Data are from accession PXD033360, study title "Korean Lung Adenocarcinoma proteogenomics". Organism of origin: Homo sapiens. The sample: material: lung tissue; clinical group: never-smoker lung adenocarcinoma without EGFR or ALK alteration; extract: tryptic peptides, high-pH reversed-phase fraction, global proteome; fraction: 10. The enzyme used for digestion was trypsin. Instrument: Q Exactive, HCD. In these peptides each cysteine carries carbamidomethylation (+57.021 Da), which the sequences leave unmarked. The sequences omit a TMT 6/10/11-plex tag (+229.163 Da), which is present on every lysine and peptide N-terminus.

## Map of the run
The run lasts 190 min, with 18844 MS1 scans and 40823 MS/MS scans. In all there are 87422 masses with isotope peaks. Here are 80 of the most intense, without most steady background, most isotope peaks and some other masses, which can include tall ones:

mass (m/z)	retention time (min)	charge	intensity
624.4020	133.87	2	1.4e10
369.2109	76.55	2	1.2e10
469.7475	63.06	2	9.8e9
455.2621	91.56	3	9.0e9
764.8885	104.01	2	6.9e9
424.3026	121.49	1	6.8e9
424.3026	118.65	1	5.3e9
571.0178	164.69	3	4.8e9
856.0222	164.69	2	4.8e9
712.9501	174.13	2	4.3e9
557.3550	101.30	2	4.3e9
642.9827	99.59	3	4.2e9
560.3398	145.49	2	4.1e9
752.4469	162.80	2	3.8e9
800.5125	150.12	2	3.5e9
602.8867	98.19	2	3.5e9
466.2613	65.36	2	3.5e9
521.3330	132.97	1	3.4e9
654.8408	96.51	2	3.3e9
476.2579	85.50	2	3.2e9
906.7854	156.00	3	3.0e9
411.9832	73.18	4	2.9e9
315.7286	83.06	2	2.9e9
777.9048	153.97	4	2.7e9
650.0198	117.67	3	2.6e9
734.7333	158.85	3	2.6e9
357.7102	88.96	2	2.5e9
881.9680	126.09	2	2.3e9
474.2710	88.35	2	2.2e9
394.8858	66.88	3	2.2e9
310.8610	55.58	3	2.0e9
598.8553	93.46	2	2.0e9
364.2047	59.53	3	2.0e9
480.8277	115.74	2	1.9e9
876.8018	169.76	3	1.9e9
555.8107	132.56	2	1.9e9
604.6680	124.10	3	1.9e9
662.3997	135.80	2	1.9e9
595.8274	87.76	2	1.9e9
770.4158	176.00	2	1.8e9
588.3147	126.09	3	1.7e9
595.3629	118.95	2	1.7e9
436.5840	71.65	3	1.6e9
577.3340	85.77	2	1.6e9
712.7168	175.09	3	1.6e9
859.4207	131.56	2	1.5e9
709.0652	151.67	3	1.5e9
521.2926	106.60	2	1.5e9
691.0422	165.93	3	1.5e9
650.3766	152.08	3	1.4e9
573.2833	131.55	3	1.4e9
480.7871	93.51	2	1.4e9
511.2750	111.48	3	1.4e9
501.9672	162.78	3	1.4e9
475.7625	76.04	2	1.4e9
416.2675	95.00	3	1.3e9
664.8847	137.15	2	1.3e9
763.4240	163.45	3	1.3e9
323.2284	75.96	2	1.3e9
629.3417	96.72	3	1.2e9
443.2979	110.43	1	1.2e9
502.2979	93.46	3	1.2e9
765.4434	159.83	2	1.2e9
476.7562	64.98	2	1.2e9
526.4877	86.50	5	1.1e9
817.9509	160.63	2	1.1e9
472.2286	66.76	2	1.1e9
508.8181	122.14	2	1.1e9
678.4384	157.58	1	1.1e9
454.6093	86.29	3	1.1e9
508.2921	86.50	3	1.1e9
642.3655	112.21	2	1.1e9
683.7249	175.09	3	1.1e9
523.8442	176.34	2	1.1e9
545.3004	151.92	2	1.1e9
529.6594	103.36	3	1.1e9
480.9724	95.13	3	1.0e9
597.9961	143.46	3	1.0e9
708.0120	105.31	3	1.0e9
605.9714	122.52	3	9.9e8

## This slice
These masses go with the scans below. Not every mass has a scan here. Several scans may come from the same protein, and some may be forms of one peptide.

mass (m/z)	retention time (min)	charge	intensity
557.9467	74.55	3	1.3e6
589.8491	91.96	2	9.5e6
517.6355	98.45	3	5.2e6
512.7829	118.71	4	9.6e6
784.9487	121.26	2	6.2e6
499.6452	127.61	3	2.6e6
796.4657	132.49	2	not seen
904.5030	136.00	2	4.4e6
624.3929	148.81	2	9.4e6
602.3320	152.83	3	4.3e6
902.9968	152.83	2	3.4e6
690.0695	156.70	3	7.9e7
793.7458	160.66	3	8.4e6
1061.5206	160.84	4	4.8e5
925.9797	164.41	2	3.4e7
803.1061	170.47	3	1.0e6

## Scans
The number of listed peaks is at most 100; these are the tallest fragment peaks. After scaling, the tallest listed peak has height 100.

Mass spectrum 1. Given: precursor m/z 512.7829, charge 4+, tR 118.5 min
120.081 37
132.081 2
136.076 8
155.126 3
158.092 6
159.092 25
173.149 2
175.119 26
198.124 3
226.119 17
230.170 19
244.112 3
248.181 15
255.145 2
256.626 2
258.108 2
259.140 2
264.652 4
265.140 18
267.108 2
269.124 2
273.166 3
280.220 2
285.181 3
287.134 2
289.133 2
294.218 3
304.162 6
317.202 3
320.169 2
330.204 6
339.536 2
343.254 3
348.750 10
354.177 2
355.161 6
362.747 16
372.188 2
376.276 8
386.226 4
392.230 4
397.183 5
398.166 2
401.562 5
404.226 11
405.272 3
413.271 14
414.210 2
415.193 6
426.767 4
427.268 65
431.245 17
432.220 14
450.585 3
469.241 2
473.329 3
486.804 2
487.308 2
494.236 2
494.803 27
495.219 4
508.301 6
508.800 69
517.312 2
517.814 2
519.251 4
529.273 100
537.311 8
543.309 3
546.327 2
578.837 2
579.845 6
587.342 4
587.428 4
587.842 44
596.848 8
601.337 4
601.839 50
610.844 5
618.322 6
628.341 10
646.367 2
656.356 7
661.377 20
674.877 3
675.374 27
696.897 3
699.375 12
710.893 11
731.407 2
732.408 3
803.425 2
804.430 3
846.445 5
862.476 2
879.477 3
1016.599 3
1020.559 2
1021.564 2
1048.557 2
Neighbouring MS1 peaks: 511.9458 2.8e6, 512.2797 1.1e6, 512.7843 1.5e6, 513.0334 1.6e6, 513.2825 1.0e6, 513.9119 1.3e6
Marked peaks:
m/z 175.119: y1
m/z 304.162: y2
m/z 432.220: y3
m/z 529.273: y4
m/z 265.140: y4++
m/z 628.341: y5
m/z 699.375: y6
m/z 846.445: y7
m/z 587.428: b1
m/z 294.218: b1++
m/z 362.747: b2++
m/z 427.268: b3++
m/z 285.181: b3+++
m/z 1016.599: b4
m/z 508.800: b4++
m/z 339.536: b4+++
m/z 601.839: b5++
m/z 401.562: b5+++
m/z 675.374: b6++
m/z 450.585: b6+++
m/z 710.893: b7++
m/z 158.092: y1-NH3
m/z 287.134: y2-NH3
m/z 414.210: y3-H2O
m/z 415.193: y3-NH3
m/z 256.626: y4-NH3++
m/z 198.124: internal-PQ-CO
m/z 226.119: internal-PQ
m/z 258.108: internal-QE
m/z 267.108: internal-HE
m/z 355.161: internal-PQE
m/z 120.081: imm. F
m/z 136.076: imm. Y
m/z 159.092: imm. W
m/z 230.170: cleaved tag
Rank 1: KHEYWFAVPQER, very high

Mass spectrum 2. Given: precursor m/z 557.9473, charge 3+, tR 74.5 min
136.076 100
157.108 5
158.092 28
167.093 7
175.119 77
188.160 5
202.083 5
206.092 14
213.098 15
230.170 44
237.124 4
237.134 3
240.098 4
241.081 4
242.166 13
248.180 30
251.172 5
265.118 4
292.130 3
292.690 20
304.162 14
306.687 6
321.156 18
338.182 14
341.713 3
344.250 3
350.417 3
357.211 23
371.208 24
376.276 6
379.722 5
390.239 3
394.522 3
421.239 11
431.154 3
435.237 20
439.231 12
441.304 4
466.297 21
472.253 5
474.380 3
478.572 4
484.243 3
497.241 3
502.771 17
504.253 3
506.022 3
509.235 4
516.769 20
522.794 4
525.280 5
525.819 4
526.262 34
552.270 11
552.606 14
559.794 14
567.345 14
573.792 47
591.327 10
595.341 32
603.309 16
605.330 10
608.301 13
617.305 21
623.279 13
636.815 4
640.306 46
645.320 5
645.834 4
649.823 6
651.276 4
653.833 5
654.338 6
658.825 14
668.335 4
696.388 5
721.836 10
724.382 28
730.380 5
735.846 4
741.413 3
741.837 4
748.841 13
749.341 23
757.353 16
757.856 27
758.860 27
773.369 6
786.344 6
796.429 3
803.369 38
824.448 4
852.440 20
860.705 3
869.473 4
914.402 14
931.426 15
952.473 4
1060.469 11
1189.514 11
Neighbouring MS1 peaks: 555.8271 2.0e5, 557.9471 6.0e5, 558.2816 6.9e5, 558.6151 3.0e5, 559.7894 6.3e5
Marked peaks:
m/z 175.119: y1
m/z 338.182: y2
m/z 439.231: y3
m/z 526.262: y4
m/z 640.306: y5
m/z 803.369: y6
m/z 931.426: y7
m/z 1060.469: y8
m/z 1189.514: y9
m/z 242.166: b2++
m/z 306.687: b3++
m/z 741.413: b4
m/z 371.208: b4++
m/z 869.473: b5
m/z 435.237: b5++
m/z 516.769: b6++
m/z 573.792: b7++
m/z 617.305: b8++
m/z 157.108: y1-H2O
m/z 158.092: y1-NH3
m/z 321.156: y2-NH3
m/z 509.235: y4-NH3
m/z 623.279: y5-NH3
m/z 786.344: y6-NH3
m/z 914.402: y7-NH3
m/z 466.297: b2-NH3
m/z 595.341: b3-NH3
m/z 724.382: b4-NH3
m/z 852.440: b5-NH3
m/z 608.301: b8-H2O++
m/z 658.825: b9-H2O++
m/z 552.270: precursor-NH3+++
m/z 202.083: internal-NS
m/z 237.124: internal-TY-CO
m/z 265.118: internal-TY
m/z 292.130: internal-QY
m/z 136.076: imm. Y
m/z 230.170: cleaved tag
m/z 552.606: precursor-NH3+++ isotope
Rank 1: PREEQYNSTYR, very high

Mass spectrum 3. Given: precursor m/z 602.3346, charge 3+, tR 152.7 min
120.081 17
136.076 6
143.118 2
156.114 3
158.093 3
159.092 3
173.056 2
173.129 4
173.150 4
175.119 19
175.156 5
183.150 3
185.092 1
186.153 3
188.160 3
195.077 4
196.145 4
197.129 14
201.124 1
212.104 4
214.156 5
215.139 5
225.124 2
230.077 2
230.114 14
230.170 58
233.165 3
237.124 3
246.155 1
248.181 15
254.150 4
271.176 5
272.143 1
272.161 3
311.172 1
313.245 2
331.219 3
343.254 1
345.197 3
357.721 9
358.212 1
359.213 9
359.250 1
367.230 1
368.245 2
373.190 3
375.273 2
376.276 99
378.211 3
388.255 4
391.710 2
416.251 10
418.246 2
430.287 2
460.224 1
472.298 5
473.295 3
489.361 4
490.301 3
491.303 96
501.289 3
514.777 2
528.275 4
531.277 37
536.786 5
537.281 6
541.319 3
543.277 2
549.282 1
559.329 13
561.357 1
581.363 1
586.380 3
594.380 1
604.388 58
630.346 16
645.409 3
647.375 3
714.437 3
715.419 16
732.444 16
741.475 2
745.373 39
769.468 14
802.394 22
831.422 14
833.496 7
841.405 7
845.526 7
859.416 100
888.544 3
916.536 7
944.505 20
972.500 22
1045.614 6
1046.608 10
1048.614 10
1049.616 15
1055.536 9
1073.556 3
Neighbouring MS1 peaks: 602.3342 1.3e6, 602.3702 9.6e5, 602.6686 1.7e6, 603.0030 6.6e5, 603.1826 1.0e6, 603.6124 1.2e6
Marked peaks:
m/z 376.276: y1
m/z 491.303: y2
m/z 246.155: y2++
m/z 604.388: y3
m/z 732.444: y4
m/z 833.496: y5
m/z 416.251: b1
m/z 531.277: b2
m/z 630.346: b3
m/z 745.373: b4
m/z 802.394: b5
m/z 859.416: b6
m/z 972.500: b7
m/z 1073.556: b8
m/z 359.250: y1-NH3
m/z 473.295: y2-H2O
m/z 586.380: y3-H2O
m/z 714.437: y4-H2O
m/z 715.419: y4-NH3
m/z 357.721: y4-H2O++
m/z 358.212: y4-NH3++
m/z 841.405: b6-H2O
m/z 1055.536: b8-H2O
m/z 388.255: a1
m/z 831.422: a6
m/z 944.505: a7
m/z 173.056: internal-DG
m/z 197.129: internal-LT-H2O
m/z 212.104: internal-TQ-H2O
m/z 215.139: internal-LT
m/z 230.077: internal-DGG
m/z 230.114: internal-TQ
m/z 254.150: internal-GLT-H2O
m/z 272.161: internal-GLT
m/z 159.092: imm. W
m/z 230.170: cleaved tag
Rank 1: WDVDGGLTQIDK, very high

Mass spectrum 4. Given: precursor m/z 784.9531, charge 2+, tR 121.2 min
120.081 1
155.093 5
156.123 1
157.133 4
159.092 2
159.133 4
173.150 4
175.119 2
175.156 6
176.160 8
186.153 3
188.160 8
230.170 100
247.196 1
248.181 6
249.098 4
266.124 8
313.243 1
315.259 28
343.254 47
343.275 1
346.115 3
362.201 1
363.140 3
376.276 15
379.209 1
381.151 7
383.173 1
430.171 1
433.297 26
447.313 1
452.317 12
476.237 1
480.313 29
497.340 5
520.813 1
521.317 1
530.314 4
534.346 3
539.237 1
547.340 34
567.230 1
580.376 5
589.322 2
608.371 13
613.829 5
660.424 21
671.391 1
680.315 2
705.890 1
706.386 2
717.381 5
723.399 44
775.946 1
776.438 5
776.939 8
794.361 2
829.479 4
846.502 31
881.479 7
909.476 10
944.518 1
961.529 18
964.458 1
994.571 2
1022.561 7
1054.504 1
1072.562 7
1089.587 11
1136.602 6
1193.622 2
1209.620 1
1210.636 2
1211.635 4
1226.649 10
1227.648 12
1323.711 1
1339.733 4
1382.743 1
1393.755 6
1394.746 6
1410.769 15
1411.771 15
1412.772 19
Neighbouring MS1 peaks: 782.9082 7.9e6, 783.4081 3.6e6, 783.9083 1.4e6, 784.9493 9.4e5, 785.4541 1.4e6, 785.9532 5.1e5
Marked peaks:
m/z 376.276: y1
m/z 433.297: y2
m/z 547.340: y3
m/z 660.424: y4
m/z 846.502: y5
m/z 961.529: y6
m/z 1089.587: y7
m/z 1226.649: y8
m/z 613.829: y8++
m/z 343.254: b1
m/z 480.313: b2
m/z 608.371: b3
m/z 723.399: b4
m/z 362.201: b4++
m/z 909.476: b5
m/z 1022.561: b6
m/z 1136.602: b7
m/z 1193.622: b8
m/z 530.314: y3-NH3
m/z 829.479: y5-NH3
m/z 1072.562: y7-NH3
m/z 1209.620: y8-NH3
m/z 315.259: a1
m/z 452.317: a2
m/z 580.376: a3
m/z 881.479: a5
m/z 994.571: a6
m/z 775.946: precursor-H2O++
m/z 776.438: precursor-NH3++
m/z 266.124: internal-HQ
m/z 381.151: internal-HQD
m/z 430.171: internal-QDW
m/z 567.230: internal-HQDW
m/z 159.092: imm. W
m/z 230.170: cleaved tag
m/z 776.939: precursor-NH3++ isotope
m/z 1227.648: y8 isotope
Rank 1: LHQDWLNGK, very high

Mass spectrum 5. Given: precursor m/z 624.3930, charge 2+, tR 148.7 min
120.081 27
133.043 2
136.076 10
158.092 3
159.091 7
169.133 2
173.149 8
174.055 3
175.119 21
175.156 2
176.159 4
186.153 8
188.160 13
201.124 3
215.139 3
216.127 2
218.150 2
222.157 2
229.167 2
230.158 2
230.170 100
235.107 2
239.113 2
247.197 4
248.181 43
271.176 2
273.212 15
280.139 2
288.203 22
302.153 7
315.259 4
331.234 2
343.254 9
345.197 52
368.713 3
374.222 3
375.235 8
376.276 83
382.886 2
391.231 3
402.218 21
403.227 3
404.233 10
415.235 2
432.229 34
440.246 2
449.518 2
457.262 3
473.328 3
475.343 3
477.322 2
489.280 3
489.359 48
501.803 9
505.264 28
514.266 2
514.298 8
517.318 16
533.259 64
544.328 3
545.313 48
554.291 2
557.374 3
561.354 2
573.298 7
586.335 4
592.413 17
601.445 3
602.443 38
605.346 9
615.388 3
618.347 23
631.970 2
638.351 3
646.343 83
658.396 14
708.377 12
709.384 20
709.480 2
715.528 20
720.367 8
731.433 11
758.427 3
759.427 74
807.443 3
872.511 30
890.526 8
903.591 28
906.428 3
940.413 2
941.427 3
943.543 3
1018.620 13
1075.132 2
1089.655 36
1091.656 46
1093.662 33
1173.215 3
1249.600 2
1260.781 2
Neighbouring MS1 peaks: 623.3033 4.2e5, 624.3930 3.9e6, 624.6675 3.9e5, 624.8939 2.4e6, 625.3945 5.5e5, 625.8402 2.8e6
Marked peaks:
m/z 376.276: y1
m/z 489.359: y2
m/z 602.443: y3
m/z 715.528: y4
m/z 903.591: y6
m/z 345.197: b1
m/z 402.218: b2
m/z 533.259: b3
m/z 646.343: b4
m/z 759.427: b5
m/z 872.511: b6
m/z 374.222: a2
m/z 505.264: a3
m/z 618.347: a4
m/z 731.433: a5
m/z 615.388: precursor-H2O++
m/z 302.153: internal-GML
m/z 415.235: internal-GMLL
m/z 230.170: cleaved tag
Rank 1: DGMLLLK, very high

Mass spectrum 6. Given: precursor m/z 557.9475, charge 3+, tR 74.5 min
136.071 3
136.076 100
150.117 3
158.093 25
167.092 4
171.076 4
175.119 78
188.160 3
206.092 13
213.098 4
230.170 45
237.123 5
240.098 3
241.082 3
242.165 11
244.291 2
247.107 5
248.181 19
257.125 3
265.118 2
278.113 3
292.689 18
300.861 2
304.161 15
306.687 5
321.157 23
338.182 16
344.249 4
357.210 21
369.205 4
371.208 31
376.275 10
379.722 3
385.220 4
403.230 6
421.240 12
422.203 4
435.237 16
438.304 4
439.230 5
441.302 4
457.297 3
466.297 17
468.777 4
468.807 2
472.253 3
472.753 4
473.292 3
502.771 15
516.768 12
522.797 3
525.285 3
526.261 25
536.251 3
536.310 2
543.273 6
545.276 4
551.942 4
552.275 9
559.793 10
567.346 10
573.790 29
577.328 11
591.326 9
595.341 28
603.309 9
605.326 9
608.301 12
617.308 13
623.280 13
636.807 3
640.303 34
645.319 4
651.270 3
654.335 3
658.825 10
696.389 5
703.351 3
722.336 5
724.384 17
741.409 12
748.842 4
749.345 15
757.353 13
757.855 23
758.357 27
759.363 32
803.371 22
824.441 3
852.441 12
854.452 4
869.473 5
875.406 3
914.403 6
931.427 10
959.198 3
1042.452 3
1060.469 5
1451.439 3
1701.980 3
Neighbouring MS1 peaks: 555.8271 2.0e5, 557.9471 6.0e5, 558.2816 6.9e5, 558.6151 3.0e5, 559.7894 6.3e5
Same precursor as scan 2 and at about the same time. The peaks in common include scan 2's y1, y2, y3, y4, y5, y6, y7 and y8.
Marked peaks:
m/z 175.119: y1
m/z 338.182: y2
m/z 439.230: y3
m/z 526.261: y4
m/z 640.303: y5
m/z 803.371: y6
m/z 931.427: y7
m/z 1060.469: y8
m/z 242.165: b2++
m/z 306.687: b3++
m/z 741.409: b4
m/z 371.208: b4++
m/z 869.473: b5
m/z 435.237: b5++
m/z 516.768: b6++
m/z 573.790: b7++
m/z 617.308: b8++
m/z 158.093: y1-NH3
m/z 321.157: y2-NH3
m/z 422.203: y3-NH3
m/z 623.280: y5-NH3
m/z 914.403: y7-NH3
m/z 1042.452: y8-H2O
m/z 466.297: b2-NH3
m/z 595.341: b3-NH3
m/z 724.384: b4-NH3
m/z 852.441: b5-NH3
m/z 608.301: b8-H2O++
m/z 658.825: b9-H2O++
m/z 551.942: precursor-H2O+++
m/z 552.275: precursor-NH3+++
m/z 237.123: internal-TY-CO
m/z 247.107: internal-TY-H2O
m/z 265.118: internal-TY
m/z 278.113: internal-YN
m/z 136.076: imm. Y
m/z 230.170: cleaved tag
Rank 1: PREEQYNSTYR, very high

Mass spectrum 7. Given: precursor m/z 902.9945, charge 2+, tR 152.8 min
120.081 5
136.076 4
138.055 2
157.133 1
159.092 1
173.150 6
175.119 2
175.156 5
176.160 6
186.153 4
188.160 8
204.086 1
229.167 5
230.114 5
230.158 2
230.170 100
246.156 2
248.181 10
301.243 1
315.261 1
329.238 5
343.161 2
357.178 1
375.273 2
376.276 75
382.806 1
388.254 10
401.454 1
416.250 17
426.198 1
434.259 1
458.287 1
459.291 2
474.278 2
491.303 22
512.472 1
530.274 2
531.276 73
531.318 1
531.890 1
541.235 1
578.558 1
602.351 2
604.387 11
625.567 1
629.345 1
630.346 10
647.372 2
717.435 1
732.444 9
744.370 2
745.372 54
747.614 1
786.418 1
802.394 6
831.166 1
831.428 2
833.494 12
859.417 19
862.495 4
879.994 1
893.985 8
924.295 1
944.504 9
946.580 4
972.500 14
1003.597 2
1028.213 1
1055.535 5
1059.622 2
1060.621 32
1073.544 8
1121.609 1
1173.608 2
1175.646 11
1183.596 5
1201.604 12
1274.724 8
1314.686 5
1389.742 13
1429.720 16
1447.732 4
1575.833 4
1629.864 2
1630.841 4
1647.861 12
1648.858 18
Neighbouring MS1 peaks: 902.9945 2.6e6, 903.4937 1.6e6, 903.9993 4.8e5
The same neutral mass as scan 3, in a different charge state and at about the same time. Recurring here: scan 3's b6, b7, b8, y1, y2, y3, y4 and y5.
Marked peaks:
m/z 376.276: y1
m/z 491.303: y2
m/z 604.387: y3
m/z 732.444: y4
m/z 833.494: y5
m/z 946.580: y6
m/z 1003.597: y7
m/z 1060.621: y8
m/z 1175.646: y9
m/z 1274.724: y10
m/z 1389.742: y11
m/z 416.250: b1
m/z 531.276: b2
m/z 630.346: b3
m/z 745.372: b4
m/z 802.394: b5
m/z 859.417: b6
m/z 972.500: b7
m/z 1073.544: b8
m/z 1201.604: b9
m/z 1314.686: b10
m/z 1429.720: b11
m/z 474.278: y2-NH3
m/z 629.345: y10-NH3++
m/z 1055.535: b8-H2O
m/z 1183.596: b9-H2O
m/z 388.254: a1
m/z 602.351: a3
m/z 944.504: a7
m/z 1173.608: a9
m/z 893.985: precursor-H2O++
m/z 230.114: internal-TQ
m/z 343.161: internal-DGGL
m/z 357.178: internal-QID
m/z 159.092: imm. W
m/z 230.170: cleaved tag
Rank 1: WDVDGGLTQIDK, very high

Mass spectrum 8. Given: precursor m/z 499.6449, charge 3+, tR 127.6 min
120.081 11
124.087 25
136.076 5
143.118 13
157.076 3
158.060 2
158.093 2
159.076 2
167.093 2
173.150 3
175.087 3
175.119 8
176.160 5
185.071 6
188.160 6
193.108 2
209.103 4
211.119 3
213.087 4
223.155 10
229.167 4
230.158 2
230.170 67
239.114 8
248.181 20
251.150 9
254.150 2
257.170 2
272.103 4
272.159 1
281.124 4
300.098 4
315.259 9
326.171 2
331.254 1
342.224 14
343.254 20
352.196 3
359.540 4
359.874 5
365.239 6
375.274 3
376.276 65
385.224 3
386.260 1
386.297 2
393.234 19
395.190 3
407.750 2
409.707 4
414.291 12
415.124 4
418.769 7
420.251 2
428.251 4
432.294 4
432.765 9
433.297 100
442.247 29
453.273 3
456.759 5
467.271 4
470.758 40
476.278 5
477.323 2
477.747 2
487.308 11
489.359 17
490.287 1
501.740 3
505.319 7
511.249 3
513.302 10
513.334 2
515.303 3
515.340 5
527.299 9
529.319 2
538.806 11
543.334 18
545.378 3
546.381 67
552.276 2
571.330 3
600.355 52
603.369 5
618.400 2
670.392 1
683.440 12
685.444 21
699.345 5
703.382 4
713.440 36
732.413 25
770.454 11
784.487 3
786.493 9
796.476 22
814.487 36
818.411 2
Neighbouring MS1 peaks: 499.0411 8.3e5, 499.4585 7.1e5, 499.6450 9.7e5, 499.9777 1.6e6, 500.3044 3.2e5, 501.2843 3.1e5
Marked peaks:
m/z 376.276: y1
m/z 433.297: y2
m/z 546.381: y3
m/z 683.440: y4
m/z 342.224: y4++
m/z 784.487: y5
m/z 343.254: b1
m/z 414.291: b2
m/z 543.334: b3
m/z 600.355: b4
m/z 713.440: b5
m/z 814.487: b6
m/z 476.278: b7++
m/z 796.476: b6-H2O
m/z 467.271: b7-H2O++
m/z 315.259: a1
m/z 386.297: a2
m/z 515.340: a3
m/z 685.444: a5
m/z 786.493: a6
m/z 211.119: internal-TH-CO
m/z 223.155: internal-HL-CO
m/z 239.114: internal-TH
m/z 251.150: internal-HL
m/z 254.150: internal-GLT-H2O
m/z 272.159: internal-GLT
m/z 352.196: internal-LTH
m/z 230.170: cleaved tag
Rank 1: LAQ[+0.9840]GLTHLGK, very high

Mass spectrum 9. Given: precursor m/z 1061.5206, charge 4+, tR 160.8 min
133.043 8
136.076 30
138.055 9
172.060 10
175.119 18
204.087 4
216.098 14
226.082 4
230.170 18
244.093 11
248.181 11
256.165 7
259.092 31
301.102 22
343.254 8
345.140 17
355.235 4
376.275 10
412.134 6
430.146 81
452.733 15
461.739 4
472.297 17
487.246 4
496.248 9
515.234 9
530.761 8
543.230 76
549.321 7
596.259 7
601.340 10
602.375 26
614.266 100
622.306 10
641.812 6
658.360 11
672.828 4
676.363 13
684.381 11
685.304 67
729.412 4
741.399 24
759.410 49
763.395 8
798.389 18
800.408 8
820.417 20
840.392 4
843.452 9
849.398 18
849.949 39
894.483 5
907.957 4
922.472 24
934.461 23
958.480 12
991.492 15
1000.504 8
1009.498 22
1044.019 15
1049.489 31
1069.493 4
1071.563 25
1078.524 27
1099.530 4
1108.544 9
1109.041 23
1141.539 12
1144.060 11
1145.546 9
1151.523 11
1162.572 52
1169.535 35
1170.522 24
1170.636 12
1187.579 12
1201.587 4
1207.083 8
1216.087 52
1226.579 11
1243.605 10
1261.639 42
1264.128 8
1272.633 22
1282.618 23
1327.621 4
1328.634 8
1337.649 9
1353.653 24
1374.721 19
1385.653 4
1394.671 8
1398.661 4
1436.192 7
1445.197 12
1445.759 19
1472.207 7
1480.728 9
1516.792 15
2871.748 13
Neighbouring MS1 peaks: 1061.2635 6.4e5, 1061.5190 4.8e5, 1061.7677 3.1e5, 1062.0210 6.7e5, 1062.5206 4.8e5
Marked peaks:
m/z 175.119: y1
m/z 602.375: y5
m/z 1243.605: y12
m/z 622.306: y12++
m/z 672.828: y13++
m/z 800.408: y16++
m/z 849.949: y17++
m/z 1000.504: y20++
m/z 1044.019: y21++
m/z 1108.544: y22++
m/z 1144.060: y23++
m/z 1187.579: y24++
m/z 1216.087: y25++
m/z 1272.633: y26++
m/z 343.254: b1
m/z 472.297: b2
m/z 601.340: b3
m/z 658.360: b4
m/z 759.410: b5
m/z 922.472: b6
m/z 1009.498: b7
m/z 1169.535: b8
m/z 1282.618: b9
m/z 1353.653: b10
m/z 1226.579: y12-NH3
m/z 1327.621: y13-NH3
m/z 1398.661: y14-NH3
m/z 1099.530: y22-H2O++
m/z 1207.083: y25-H2O++
m/z 1264.128: y26-NH3++
m/z 1328.634: y27-NH3++
m/z 1385.653: y28-NH3++
m/z 1436.192: y29-NH3++
m/z 741.399: b5-H2O
m/z 991.492: b7-H2O
m/z 1151.523: b8-H2O
m/z 894.483: a6
m/z 1141.539: a8
m/z 216.098: internal-GSA
m/z 226.082: internal-GEG-H2O
m/z 244.093: internal-GEG
m/z 256.165: internal-ALA
m/z 345.140: internal-TNE
m/z 355.235: internal-VALA
m/z 133.043: imm. C(cam)
m/z 136.076: imm. Y
m/z 230.170: cleaved tag
m/z 1109.041: y22++ isotope
Rank 1: LEEGTYSCLATNELGSAESSVDVALATPGEGGEDTLGRR isolated at M+2, high

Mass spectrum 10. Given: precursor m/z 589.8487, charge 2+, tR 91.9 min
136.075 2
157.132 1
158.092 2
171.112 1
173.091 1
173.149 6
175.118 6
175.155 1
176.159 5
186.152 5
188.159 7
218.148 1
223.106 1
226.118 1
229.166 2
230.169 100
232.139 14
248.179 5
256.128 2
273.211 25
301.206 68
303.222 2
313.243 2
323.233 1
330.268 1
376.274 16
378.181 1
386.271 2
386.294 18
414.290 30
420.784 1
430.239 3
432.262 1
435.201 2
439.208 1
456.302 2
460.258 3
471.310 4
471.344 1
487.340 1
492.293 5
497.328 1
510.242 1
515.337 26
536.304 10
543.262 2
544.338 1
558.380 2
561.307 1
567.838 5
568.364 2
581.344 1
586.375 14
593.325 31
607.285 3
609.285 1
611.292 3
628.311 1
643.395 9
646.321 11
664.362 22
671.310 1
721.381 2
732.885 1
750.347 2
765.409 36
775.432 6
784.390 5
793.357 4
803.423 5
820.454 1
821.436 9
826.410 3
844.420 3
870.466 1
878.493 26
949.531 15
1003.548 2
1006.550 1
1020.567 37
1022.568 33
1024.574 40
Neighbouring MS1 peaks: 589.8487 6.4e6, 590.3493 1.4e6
Marked peaks:
m/z 376.274: y1
m/z 536.304: y2
m/z 593.325: y3
m/z 664.362: y4
m/z 765.409: y5
m/z 878.493: y6
m/z 301.206: b1
m/z 414.290: b2
m/z 515.337: b3
m/z 586.375: b4
m/z 643.395: b5
m/z 803.423: b6
m/z 497.328: b3-H2O
m/z 568.364: b4-H2O
m/z 273.211: a1
m/z 386.294: a2
m/z 487.340: a3
m/z 558.380: a4
m/z 775.432: a6
m/z 173.091: internal-TA
m/z 230.169: cleaved tag
Rank 1: AITAGCK, high

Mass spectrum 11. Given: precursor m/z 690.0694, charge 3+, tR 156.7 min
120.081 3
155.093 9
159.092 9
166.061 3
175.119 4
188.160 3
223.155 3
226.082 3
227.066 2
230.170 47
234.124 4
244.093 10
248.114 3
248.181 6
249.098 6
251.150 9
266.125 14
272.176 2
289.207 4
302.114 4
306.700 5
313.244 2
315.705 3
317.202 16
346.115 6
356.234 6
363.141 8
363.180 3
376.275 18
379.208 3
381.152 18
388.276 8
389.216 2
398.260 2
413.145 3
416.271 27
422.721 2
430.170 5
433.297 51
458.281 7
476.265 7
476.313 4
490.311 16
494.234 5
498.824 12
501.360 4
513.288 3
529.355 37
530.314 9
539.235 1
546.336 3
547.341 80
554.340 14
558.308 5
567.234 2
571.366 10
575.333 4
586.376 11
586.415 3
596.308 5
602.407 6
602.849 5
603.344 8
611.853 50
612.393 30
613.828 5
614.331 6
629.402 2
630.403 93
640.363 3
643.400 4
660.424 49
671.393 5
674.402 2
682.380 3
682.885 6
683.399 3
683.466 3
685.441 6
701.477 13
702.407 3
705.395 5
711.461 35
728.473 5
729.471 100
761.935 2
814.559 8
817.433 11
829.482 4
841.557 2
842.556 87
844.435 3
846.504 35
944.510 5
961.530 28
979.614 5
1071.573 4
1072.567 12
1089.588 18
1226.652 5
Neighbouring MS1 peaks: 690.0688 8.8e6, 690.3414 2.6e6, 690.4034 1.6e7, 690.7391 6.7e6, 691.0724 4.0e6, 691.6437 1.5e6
Compared with scan 4, the neutral mass is about 499.29 Da heavier. Recurring here: that scan's y2, y3, y4, y5, y6, y7, y8 and y8++. Moved by the same mass, divided by the ion's charge: that scan's b1 to 842.556 (b6 here), b2 to 979.614 (b7 here), b4++ to 611.853 (b9++ here).
Marked peaks:
m/z 376.275: y1
m/z 433.297: y2
m/z 547.341: y3
m/z 660.424: y4
m/z 846.504: y5
m/z 961.530: y6
m/z 1089.588: y7
m/z 1226.652: y8
m/z 613.828: y8++
m/z 317.202: b1
m/z 416.271: b2
m/z 529.355: b3
m/z 630.403: b4
m/z 729.471: b5
m/z 842.556: b6
m/z 979.614: b7
m/z 490.311: b7++
m/z 554.340: b8++
m/z 611.853: b9++
m/z 530.314: y3-NH3
m/z 643.400: y4-NH3
m/z 829.482: y5-NH3
m/z 944.510: y6-NH3
m/z 1071.573: y7-H2O
m/z 1072.567: y7-NH3
m/z 398.260: b2-H2O
m/z 612.393: b4-H2O
m/z 711.461: b5-H2O
m/z 602.849: b9-H2O++
m/z 603.344: b9-NH3++
m/z 289.207: a1
m/z 388.276: a2
m/z 501.360: a3
m/z 602.407: a4
m/z 701.477: a5
m/z 814.559: a6
m/z 223.155: internal-LH-CO
m/z 244.093: internal-QD
m/z 251.150: internal-LH
m/z 266.125: internal-HQ
m/z 302.114: internal-DW
m/z 379.208: internal-LHQ
m/z 381.152: internal-HQD
m/z 430.170: internal-QDW
m/z 494.234: internal-LHQD
m/z 567.234: internal-HQDW
m/z 159.092: imm. W
m/z 230.170: cleaved tag
m/z 614.331: y8++ isotope
Rank 1: SVLTVLHQDWLNGK, very high

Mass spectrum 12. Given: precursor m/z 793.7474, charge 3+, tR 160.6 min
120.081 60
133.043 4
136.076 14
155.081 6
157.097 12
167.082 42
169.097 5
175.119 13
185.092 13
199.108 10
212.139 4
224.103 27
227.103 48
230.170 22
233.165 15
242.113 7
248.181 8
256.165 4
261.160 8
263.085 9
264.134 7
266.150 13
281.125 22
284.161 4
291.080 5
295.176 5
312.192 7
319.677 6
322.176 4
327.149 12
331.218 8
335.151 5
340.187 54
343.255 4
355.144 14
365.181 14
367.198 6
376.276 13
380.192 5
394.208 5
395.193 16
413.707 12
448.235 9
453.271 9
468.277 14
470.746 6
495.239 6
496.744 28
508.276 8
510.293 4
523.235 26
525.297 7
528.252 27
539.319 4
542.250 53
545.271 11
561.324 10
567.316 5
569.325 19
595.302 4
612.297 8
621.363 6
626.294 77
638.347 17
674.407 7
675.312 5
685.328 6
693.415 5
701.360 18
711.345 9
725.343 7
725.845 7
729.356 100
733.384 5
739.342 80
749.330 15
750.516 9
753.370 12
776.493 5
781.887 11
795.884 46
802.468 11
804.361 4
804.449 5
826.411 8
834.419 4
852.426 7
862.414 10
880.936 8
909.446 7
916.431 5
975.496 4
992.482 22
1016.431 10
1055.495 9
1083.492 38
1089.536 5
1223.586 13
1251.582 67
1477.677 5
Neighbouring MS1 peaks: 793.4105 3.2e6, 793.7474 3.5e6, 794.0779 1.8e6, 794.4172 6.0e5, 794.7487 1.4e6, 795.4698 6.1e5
Marked peaks:
m/z 331.218: b1
m/z 468.277: b2
m/z 569.325: b3
m/z 729.356: b4
m/z 365.181: b4++
m/z 826.411: b5
m/z 413.707: b5++
m/z 1083.492: b7
m/z 542.250: b7++
m/z 1251.582: b9
m/z 626.294: b9++
m/z 1477.677: b11
m/z 739.342: b11++
m/z 795.884: b12++
m/z 852.426: b13++
m/z 880.936: b14++
m/z 909.446: b15++
m/z 261.160: y2-H2O
m/z 711.345: b4-H2O
m/z 992.482: b17-H2O++
m/z 701.360: a4
m/z 1055.495: a7
m/z 1223.586: a9
m/z 155.081: internal-GP
m/z 157.097: internal-PS-CO
m/z 167.082: internal-PS-H2O
m/z 169.097: internal-PA
m/z 185.092: internal-PS
m/z 199.108: internal-PE-CO
m/z 224.103: internal-GPS-H2O
m/z 227.103: internal-PE
m/z 242.113: internal-GPS
m/z 266.150: internal-PAP
m/z 284.161: internal-PSV
m/z 322.176: internal-PEL-H2O
m/z 340.187: internal-PEL
m/z 355.144: internal-CPP
m/z 395.193: internal-PAPE
m/z 453.271: internal-PELL
m/z 508.276: internal-PAPEL
m/z 510.293: internal-PELLG
m/z 523.235: internal-PPCPA
m/z 567.316: internal-PELLGG
m/z 621.363: internal-PAPELL
m/z 120.081: imm. F
m/z 133.043: imm. C(cam)
m/z 230.170: cleaved tag
Rank 1: THTCPPCPAPELLGGPSVFL, high

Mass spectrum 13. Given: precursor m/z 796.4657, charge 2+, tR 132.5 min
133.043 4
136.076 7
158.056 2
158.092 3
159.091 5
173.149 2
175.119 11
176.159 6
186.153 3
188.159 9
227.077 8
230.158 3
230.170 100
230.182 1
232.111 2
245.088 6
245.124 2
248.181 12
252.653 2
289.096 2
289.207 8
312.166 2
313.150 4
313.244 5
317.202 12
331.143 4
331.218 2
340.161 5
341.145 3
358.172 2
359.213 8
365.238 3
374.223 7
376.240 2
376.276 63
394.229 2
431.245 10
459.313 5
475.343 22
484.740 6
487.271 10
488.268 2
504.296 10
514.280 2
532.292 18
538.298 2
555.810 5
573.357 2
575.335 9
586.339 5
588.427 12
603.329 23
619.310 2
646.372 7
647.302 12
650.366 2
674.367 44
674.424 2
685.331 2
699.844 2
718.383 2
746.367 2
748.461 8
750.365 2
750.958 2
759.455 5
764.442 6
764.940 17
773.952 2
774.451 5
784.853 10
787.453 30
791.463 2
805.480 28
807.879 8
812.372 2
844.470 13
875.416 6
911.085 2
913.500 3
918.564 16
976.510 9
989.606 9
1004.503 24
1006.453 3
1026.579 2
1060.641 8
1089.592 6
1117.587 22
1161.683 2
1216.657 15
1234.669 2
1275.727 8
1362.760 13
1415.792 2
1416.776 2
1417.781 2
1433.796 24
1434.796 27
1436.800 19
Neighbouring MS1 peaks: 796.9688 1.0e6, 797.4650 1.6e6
Marked peaks:
m/z 376.276: y1
m/z 475.343: y2
m/z 588.427: y3
m/z 748.461: y4
m/z 805.480: y5
m/z 918.564: y6
m/z 989.606: y7
m/z 1060.641: y8
m/z 1161.683: y9
m/z 1275.727: y11
m/z 317.202: b1
m/z 374.223: b2
m/z 431.245: b3
m/z 532.292: b4
m/z 603.329: b5
m/z 674.367: b6
m/z 787.453: b7
m/z 844.470: b8
m/z 1004.503: b9
m/z 1117.587: b10
m/z 1216.657: b11
m/z 514.280: b4-H2O
m/z 289.207: a1
m/z 504.296: a4
m/z 575.335: a5
m/z 646.372: a6
m/z 759.455: a7
m/z 976.510: a9
m/z 1089.592: a10
m/z 331.143: internal-LGC
m/z 133.043: imm. C(cam)
m/z 230.170: cleaved tag
Rank 1: SGGTAALGCLVK, very high

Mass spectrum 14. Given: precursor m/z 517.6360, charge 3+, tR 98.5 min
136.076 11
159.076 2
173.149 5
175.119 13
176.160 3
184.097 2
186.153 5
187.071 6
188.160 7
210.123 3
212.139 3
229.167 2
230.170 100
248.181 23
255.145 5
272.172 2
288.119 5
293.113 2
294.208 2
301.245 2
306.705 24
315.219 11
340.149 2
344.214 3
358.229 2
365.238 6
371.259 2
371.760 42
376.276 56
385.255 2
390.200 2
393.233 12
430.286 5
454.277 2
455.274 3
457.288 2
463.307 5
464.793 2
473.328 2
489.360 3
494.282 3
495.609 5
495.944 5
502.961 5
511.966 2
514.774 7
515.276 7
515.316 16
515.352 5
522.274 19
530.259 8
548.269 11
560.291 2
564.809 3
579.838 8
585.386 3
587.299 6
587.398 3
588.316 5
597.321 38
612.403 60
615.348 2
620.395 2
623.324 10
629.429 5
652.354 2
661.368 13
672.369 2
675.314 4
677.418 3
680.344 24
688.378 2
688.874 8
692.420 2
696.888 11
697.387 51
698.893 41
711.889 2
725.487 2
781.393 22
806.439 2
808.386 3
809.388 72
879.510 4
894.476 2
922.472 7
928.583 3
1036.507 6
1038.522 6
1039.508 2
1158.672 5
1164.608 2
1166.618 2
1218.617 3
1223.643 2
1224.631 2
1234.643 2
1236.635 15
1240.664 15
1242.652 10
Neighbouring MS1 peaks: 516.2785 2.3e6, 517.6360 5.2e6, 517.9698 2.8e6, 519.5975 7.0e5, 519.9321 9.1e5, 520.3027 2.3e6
Marked peaks:
m/z 376.276: y1
m/z 629.429: y3
m/z 315.219: y3++
m/z 371.760: y4++
m/z 928.583: y6
m/z 464.793: y6++
m/z 515.316: y7++
m/z 1158.672: y8
m/z 579.838: y8++
m/z 393.233: b1
m/z 522.274: b2
m/z 623.324: b3
m/z 680.344: b4
m/z 809.388: b5
m/z 922.472: b6
m/z 588.316: b8++
m/z 515.352: y2-NH3
m/z 612.403: y3-NH3
m/z 306.705: y3-NH3++
m/z 725.487: y4-NH3
m/z 365.238: a1
m/z 494.282: a2
m/z 652.354: a4
m/z 781.393: a5
m/z 894.476: a6
m/z 511.966: precursor-NH3+++
m/z 159.076: internal-TG
m/z 187.071: internal-GE
m/z 288.119: internal-ETG
m/z 136.076: imm. Y
m/z 230.170: cleaved tag
Rank 1: YETGEIPRK, very high

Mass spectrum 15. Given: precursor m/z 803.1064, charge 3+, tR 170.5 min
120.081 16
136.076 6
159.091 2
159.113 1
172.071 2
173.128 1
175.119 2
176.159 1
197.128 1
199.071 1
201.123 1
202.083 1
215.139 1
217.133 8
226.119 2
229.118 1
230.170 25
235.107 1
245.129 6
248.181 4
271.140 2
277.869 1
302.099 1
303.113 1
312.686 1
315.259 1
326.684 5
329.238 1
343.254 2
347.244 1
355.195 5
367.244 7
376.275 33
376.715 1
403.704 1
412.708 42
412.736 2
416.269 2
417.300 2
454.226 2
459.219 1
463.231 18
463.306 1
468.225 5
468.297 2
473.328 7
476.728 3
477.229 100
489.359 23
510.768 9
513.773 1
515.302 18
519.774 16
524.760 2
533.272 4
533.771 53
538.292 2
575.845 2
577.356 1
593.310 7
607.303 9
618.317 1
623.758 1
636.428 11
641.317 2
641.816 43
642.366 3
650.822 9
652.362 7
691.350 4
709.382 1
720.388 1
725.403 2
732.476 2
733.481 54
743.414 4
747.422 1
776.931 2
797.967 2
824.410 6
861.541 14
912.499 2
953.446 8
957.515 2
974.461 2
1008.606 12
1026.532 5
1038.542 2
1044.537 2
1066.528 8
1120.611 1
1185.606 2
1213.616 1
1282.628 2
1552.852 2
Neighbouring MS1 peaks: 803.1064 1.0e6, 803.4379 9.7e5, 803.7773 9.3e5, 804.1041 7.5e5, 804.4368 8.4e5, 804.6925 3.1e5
Marked peaks:
m/z 376.275: y1
m/z 489.359: y2
m/z 636.428: y3
m/z 733.481: y4
m/z 367.244: y4++
m/z 861.541: y6
m/z 1008.606: y7
m/z 343.254: b1
m/z 515.302: b3
m/z 652.362: b4
m/z 326.684: b4++
m/z 709.382: b5
m/z 355.195: b5++
m/z 824.410: b6
m/z 412.708: b6++
m/z 953.446: b7
m/z 477.229: b7++
m/z 1066.528: b8
m/z 533.771: b8++
m/z 607.303: b9++
m/z 650.822: b10++
m/z 403.704: b6-H2O++
m/z 468.225: b7-H2O++
m/z 1282.628: b10-H2O
m/z 641.816: b10-H2O++
m/z 691.350: b11-H2O++
m/z 315.259: a1
m/z 1038.542: a8
m/z 217.133: internal-PF-CO
m/z 226.119: internal-GAP
m/z 235.107: internal-FS
m/z 245.129: internal-PF
m/z 302.099: internal-GDE
m/z 120.081: imm. F
m/z 230.170: cleaved tag
Rank 1: IGDHGDELFSVFGAPFLK, very high

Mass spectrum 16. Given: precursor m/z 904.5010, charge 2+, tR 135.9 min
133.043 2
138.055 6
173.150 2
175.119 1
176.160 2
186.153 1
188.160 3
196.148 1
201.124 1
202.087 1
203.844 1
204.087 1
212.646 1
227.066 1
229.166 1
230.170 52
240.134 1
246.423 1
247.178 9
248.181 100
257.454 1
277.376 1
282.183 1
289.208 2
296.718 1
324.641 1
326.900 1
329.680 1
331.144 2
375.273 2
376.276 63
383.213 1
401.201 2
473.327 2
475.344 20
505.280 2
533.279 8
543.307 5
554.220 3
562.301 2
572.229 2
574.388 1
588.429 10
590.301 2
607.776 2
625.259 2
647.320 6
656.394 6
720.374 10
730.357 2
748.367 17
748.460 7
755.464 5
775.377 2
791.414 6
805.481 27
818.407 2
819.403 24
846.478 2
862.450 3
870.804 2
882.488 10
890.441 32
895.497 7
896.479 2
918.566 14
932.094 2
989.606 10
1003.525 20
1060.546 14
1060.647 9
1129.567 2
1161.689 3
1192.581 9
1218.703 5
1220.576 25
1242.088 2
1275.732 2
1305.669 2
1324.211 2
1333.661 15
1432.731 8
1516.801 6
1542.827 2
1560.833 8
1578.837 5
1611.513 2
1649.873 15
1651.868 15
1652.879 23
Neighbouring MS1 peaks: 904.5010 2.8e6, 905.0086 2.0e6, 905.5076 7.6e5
Marked peaks:
m/z 376.276: y1
m/z 475.344: y2
m/z 588.429: y3
m/z 748.460: y4
m/z 805.481: y5
m/z 918.566: y6
m/z 989.606: y7
m/z 1060.647: y8
m/z 1161.689: y9
m/z 1218.703: y10
m/z 1275.732: y11
m/z 533.279: b3
m/z 590.301: b4
m/z 647.320: b5
m/z 748.367: b6
m/z 819.403: b7
m/z 890.441: b8
m/z 1003.525: b9
m/z 1060.546: b10
m/z 1220.576: b11
m/z 1333.661: b12
m/z 1432.731: b13
m/z 730.357: b6-H2O
m/z 289.208: a1
m/z 505.280: a3
m/z 562.301: a4
m/z 720.374: a6
m/z 791.414: a7
m/z 862.450: a8
m/z 1192.581: a11
m/z 1305.669: a12
m/z 895.497: precursor-H2O++
m/z 331.144: internal-LGC
m/z 133.043: imm. C(cam)
m/z 230.170: cleaved tag
Rank 1: ST[+27.9949]SGGTAALGCLVK, very low; alternatively STS[+27.9949]GGTAALGCLVK, very low; alternatively S[+27.9949]TSGGTAALGCLVK, very low
Same sequence; the site is what is uncertain.

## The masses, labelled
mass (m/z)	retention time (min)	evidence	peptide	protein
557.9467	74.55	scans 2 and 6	PREEQYNSTYR	Immunoglobulin gamma-1 heavy chain (P0DOX5) (or a close relative)
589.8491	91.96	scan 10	AITAGCK	CES1
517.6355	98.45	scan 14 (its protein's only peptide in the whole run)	YETGEIPRK	NOP56 (rests on one peptide)
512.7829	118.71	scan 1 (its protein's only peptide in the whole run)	KHEYWFAVPQER	OXR1 (rests on one peptide)
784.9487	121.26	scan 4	LHQDWLNGK	Immunoglobulin gamma-1 heavy chain (P0DOX5) (or a close relative)
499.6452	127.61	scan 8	LAQ[+0.9840]GLTHLGK	PSMD2
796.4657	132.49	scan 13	SGGTAALGCLVK	Immunoglobulin gamma-1 heavy chain (P0DOX5) (or a close relative)
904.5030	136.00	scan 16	ST[+27.9949]SGGTAALGCLVK (site uncertain)	Immunoglobulin gamma-1 heavy chain (P0DOX5) (or a close relative)
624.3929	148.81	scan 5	DGMLLLK	CES1
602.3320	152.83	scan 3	WDVDGGLTQIDK	PSMD2
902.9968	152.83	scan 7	WDVDGGLTQIDK	PSMD2
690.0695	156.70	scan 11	SVLTVLHQDWLNGK	Immunoglobulin gamma-1 heavy chain (P0DOX5) (or a close relative)
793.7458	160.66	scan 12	THTCPPCPAPELLGGPSVFL	Immunoglobulin gamma-1 heavy chain (P0DOX5) (or a close relative)
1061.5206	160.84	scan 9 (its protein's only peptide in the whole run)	LEEGTYSCLATNELGSAESSVDVALATPGEGGEDTLGRR isolated at M+2	ISLR (rests on one peptide)
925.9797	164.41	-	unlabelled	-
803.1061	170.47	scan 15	IGDHGDELFSVFGAPFLK	CES1

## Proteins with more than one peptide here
- Scans 2, 4, 6, 11, 12, 13 and 16: 6 peptides of Immunoglobulin gamma-1 heavy chain (P0DOX5). These scans cover residues 136-149, 225-244, 293-303 and 306-319 of its 449 residues. Each could also come from a close relative.
- Scans 3, 7 and 8: 2 peptides of 26S proteasome non-ATPase regulatory subunit 2 (PSMD2, Q13200). These scans cover residues 420-431 and 764-773 of its 908 residues.
- Scans 5, 10 and 15: 3 peptides of Liver carboxylesterase 1 (CES1, P23141). These scans cover residues 269-275, 324-330 and 465-482 of its 567 residues.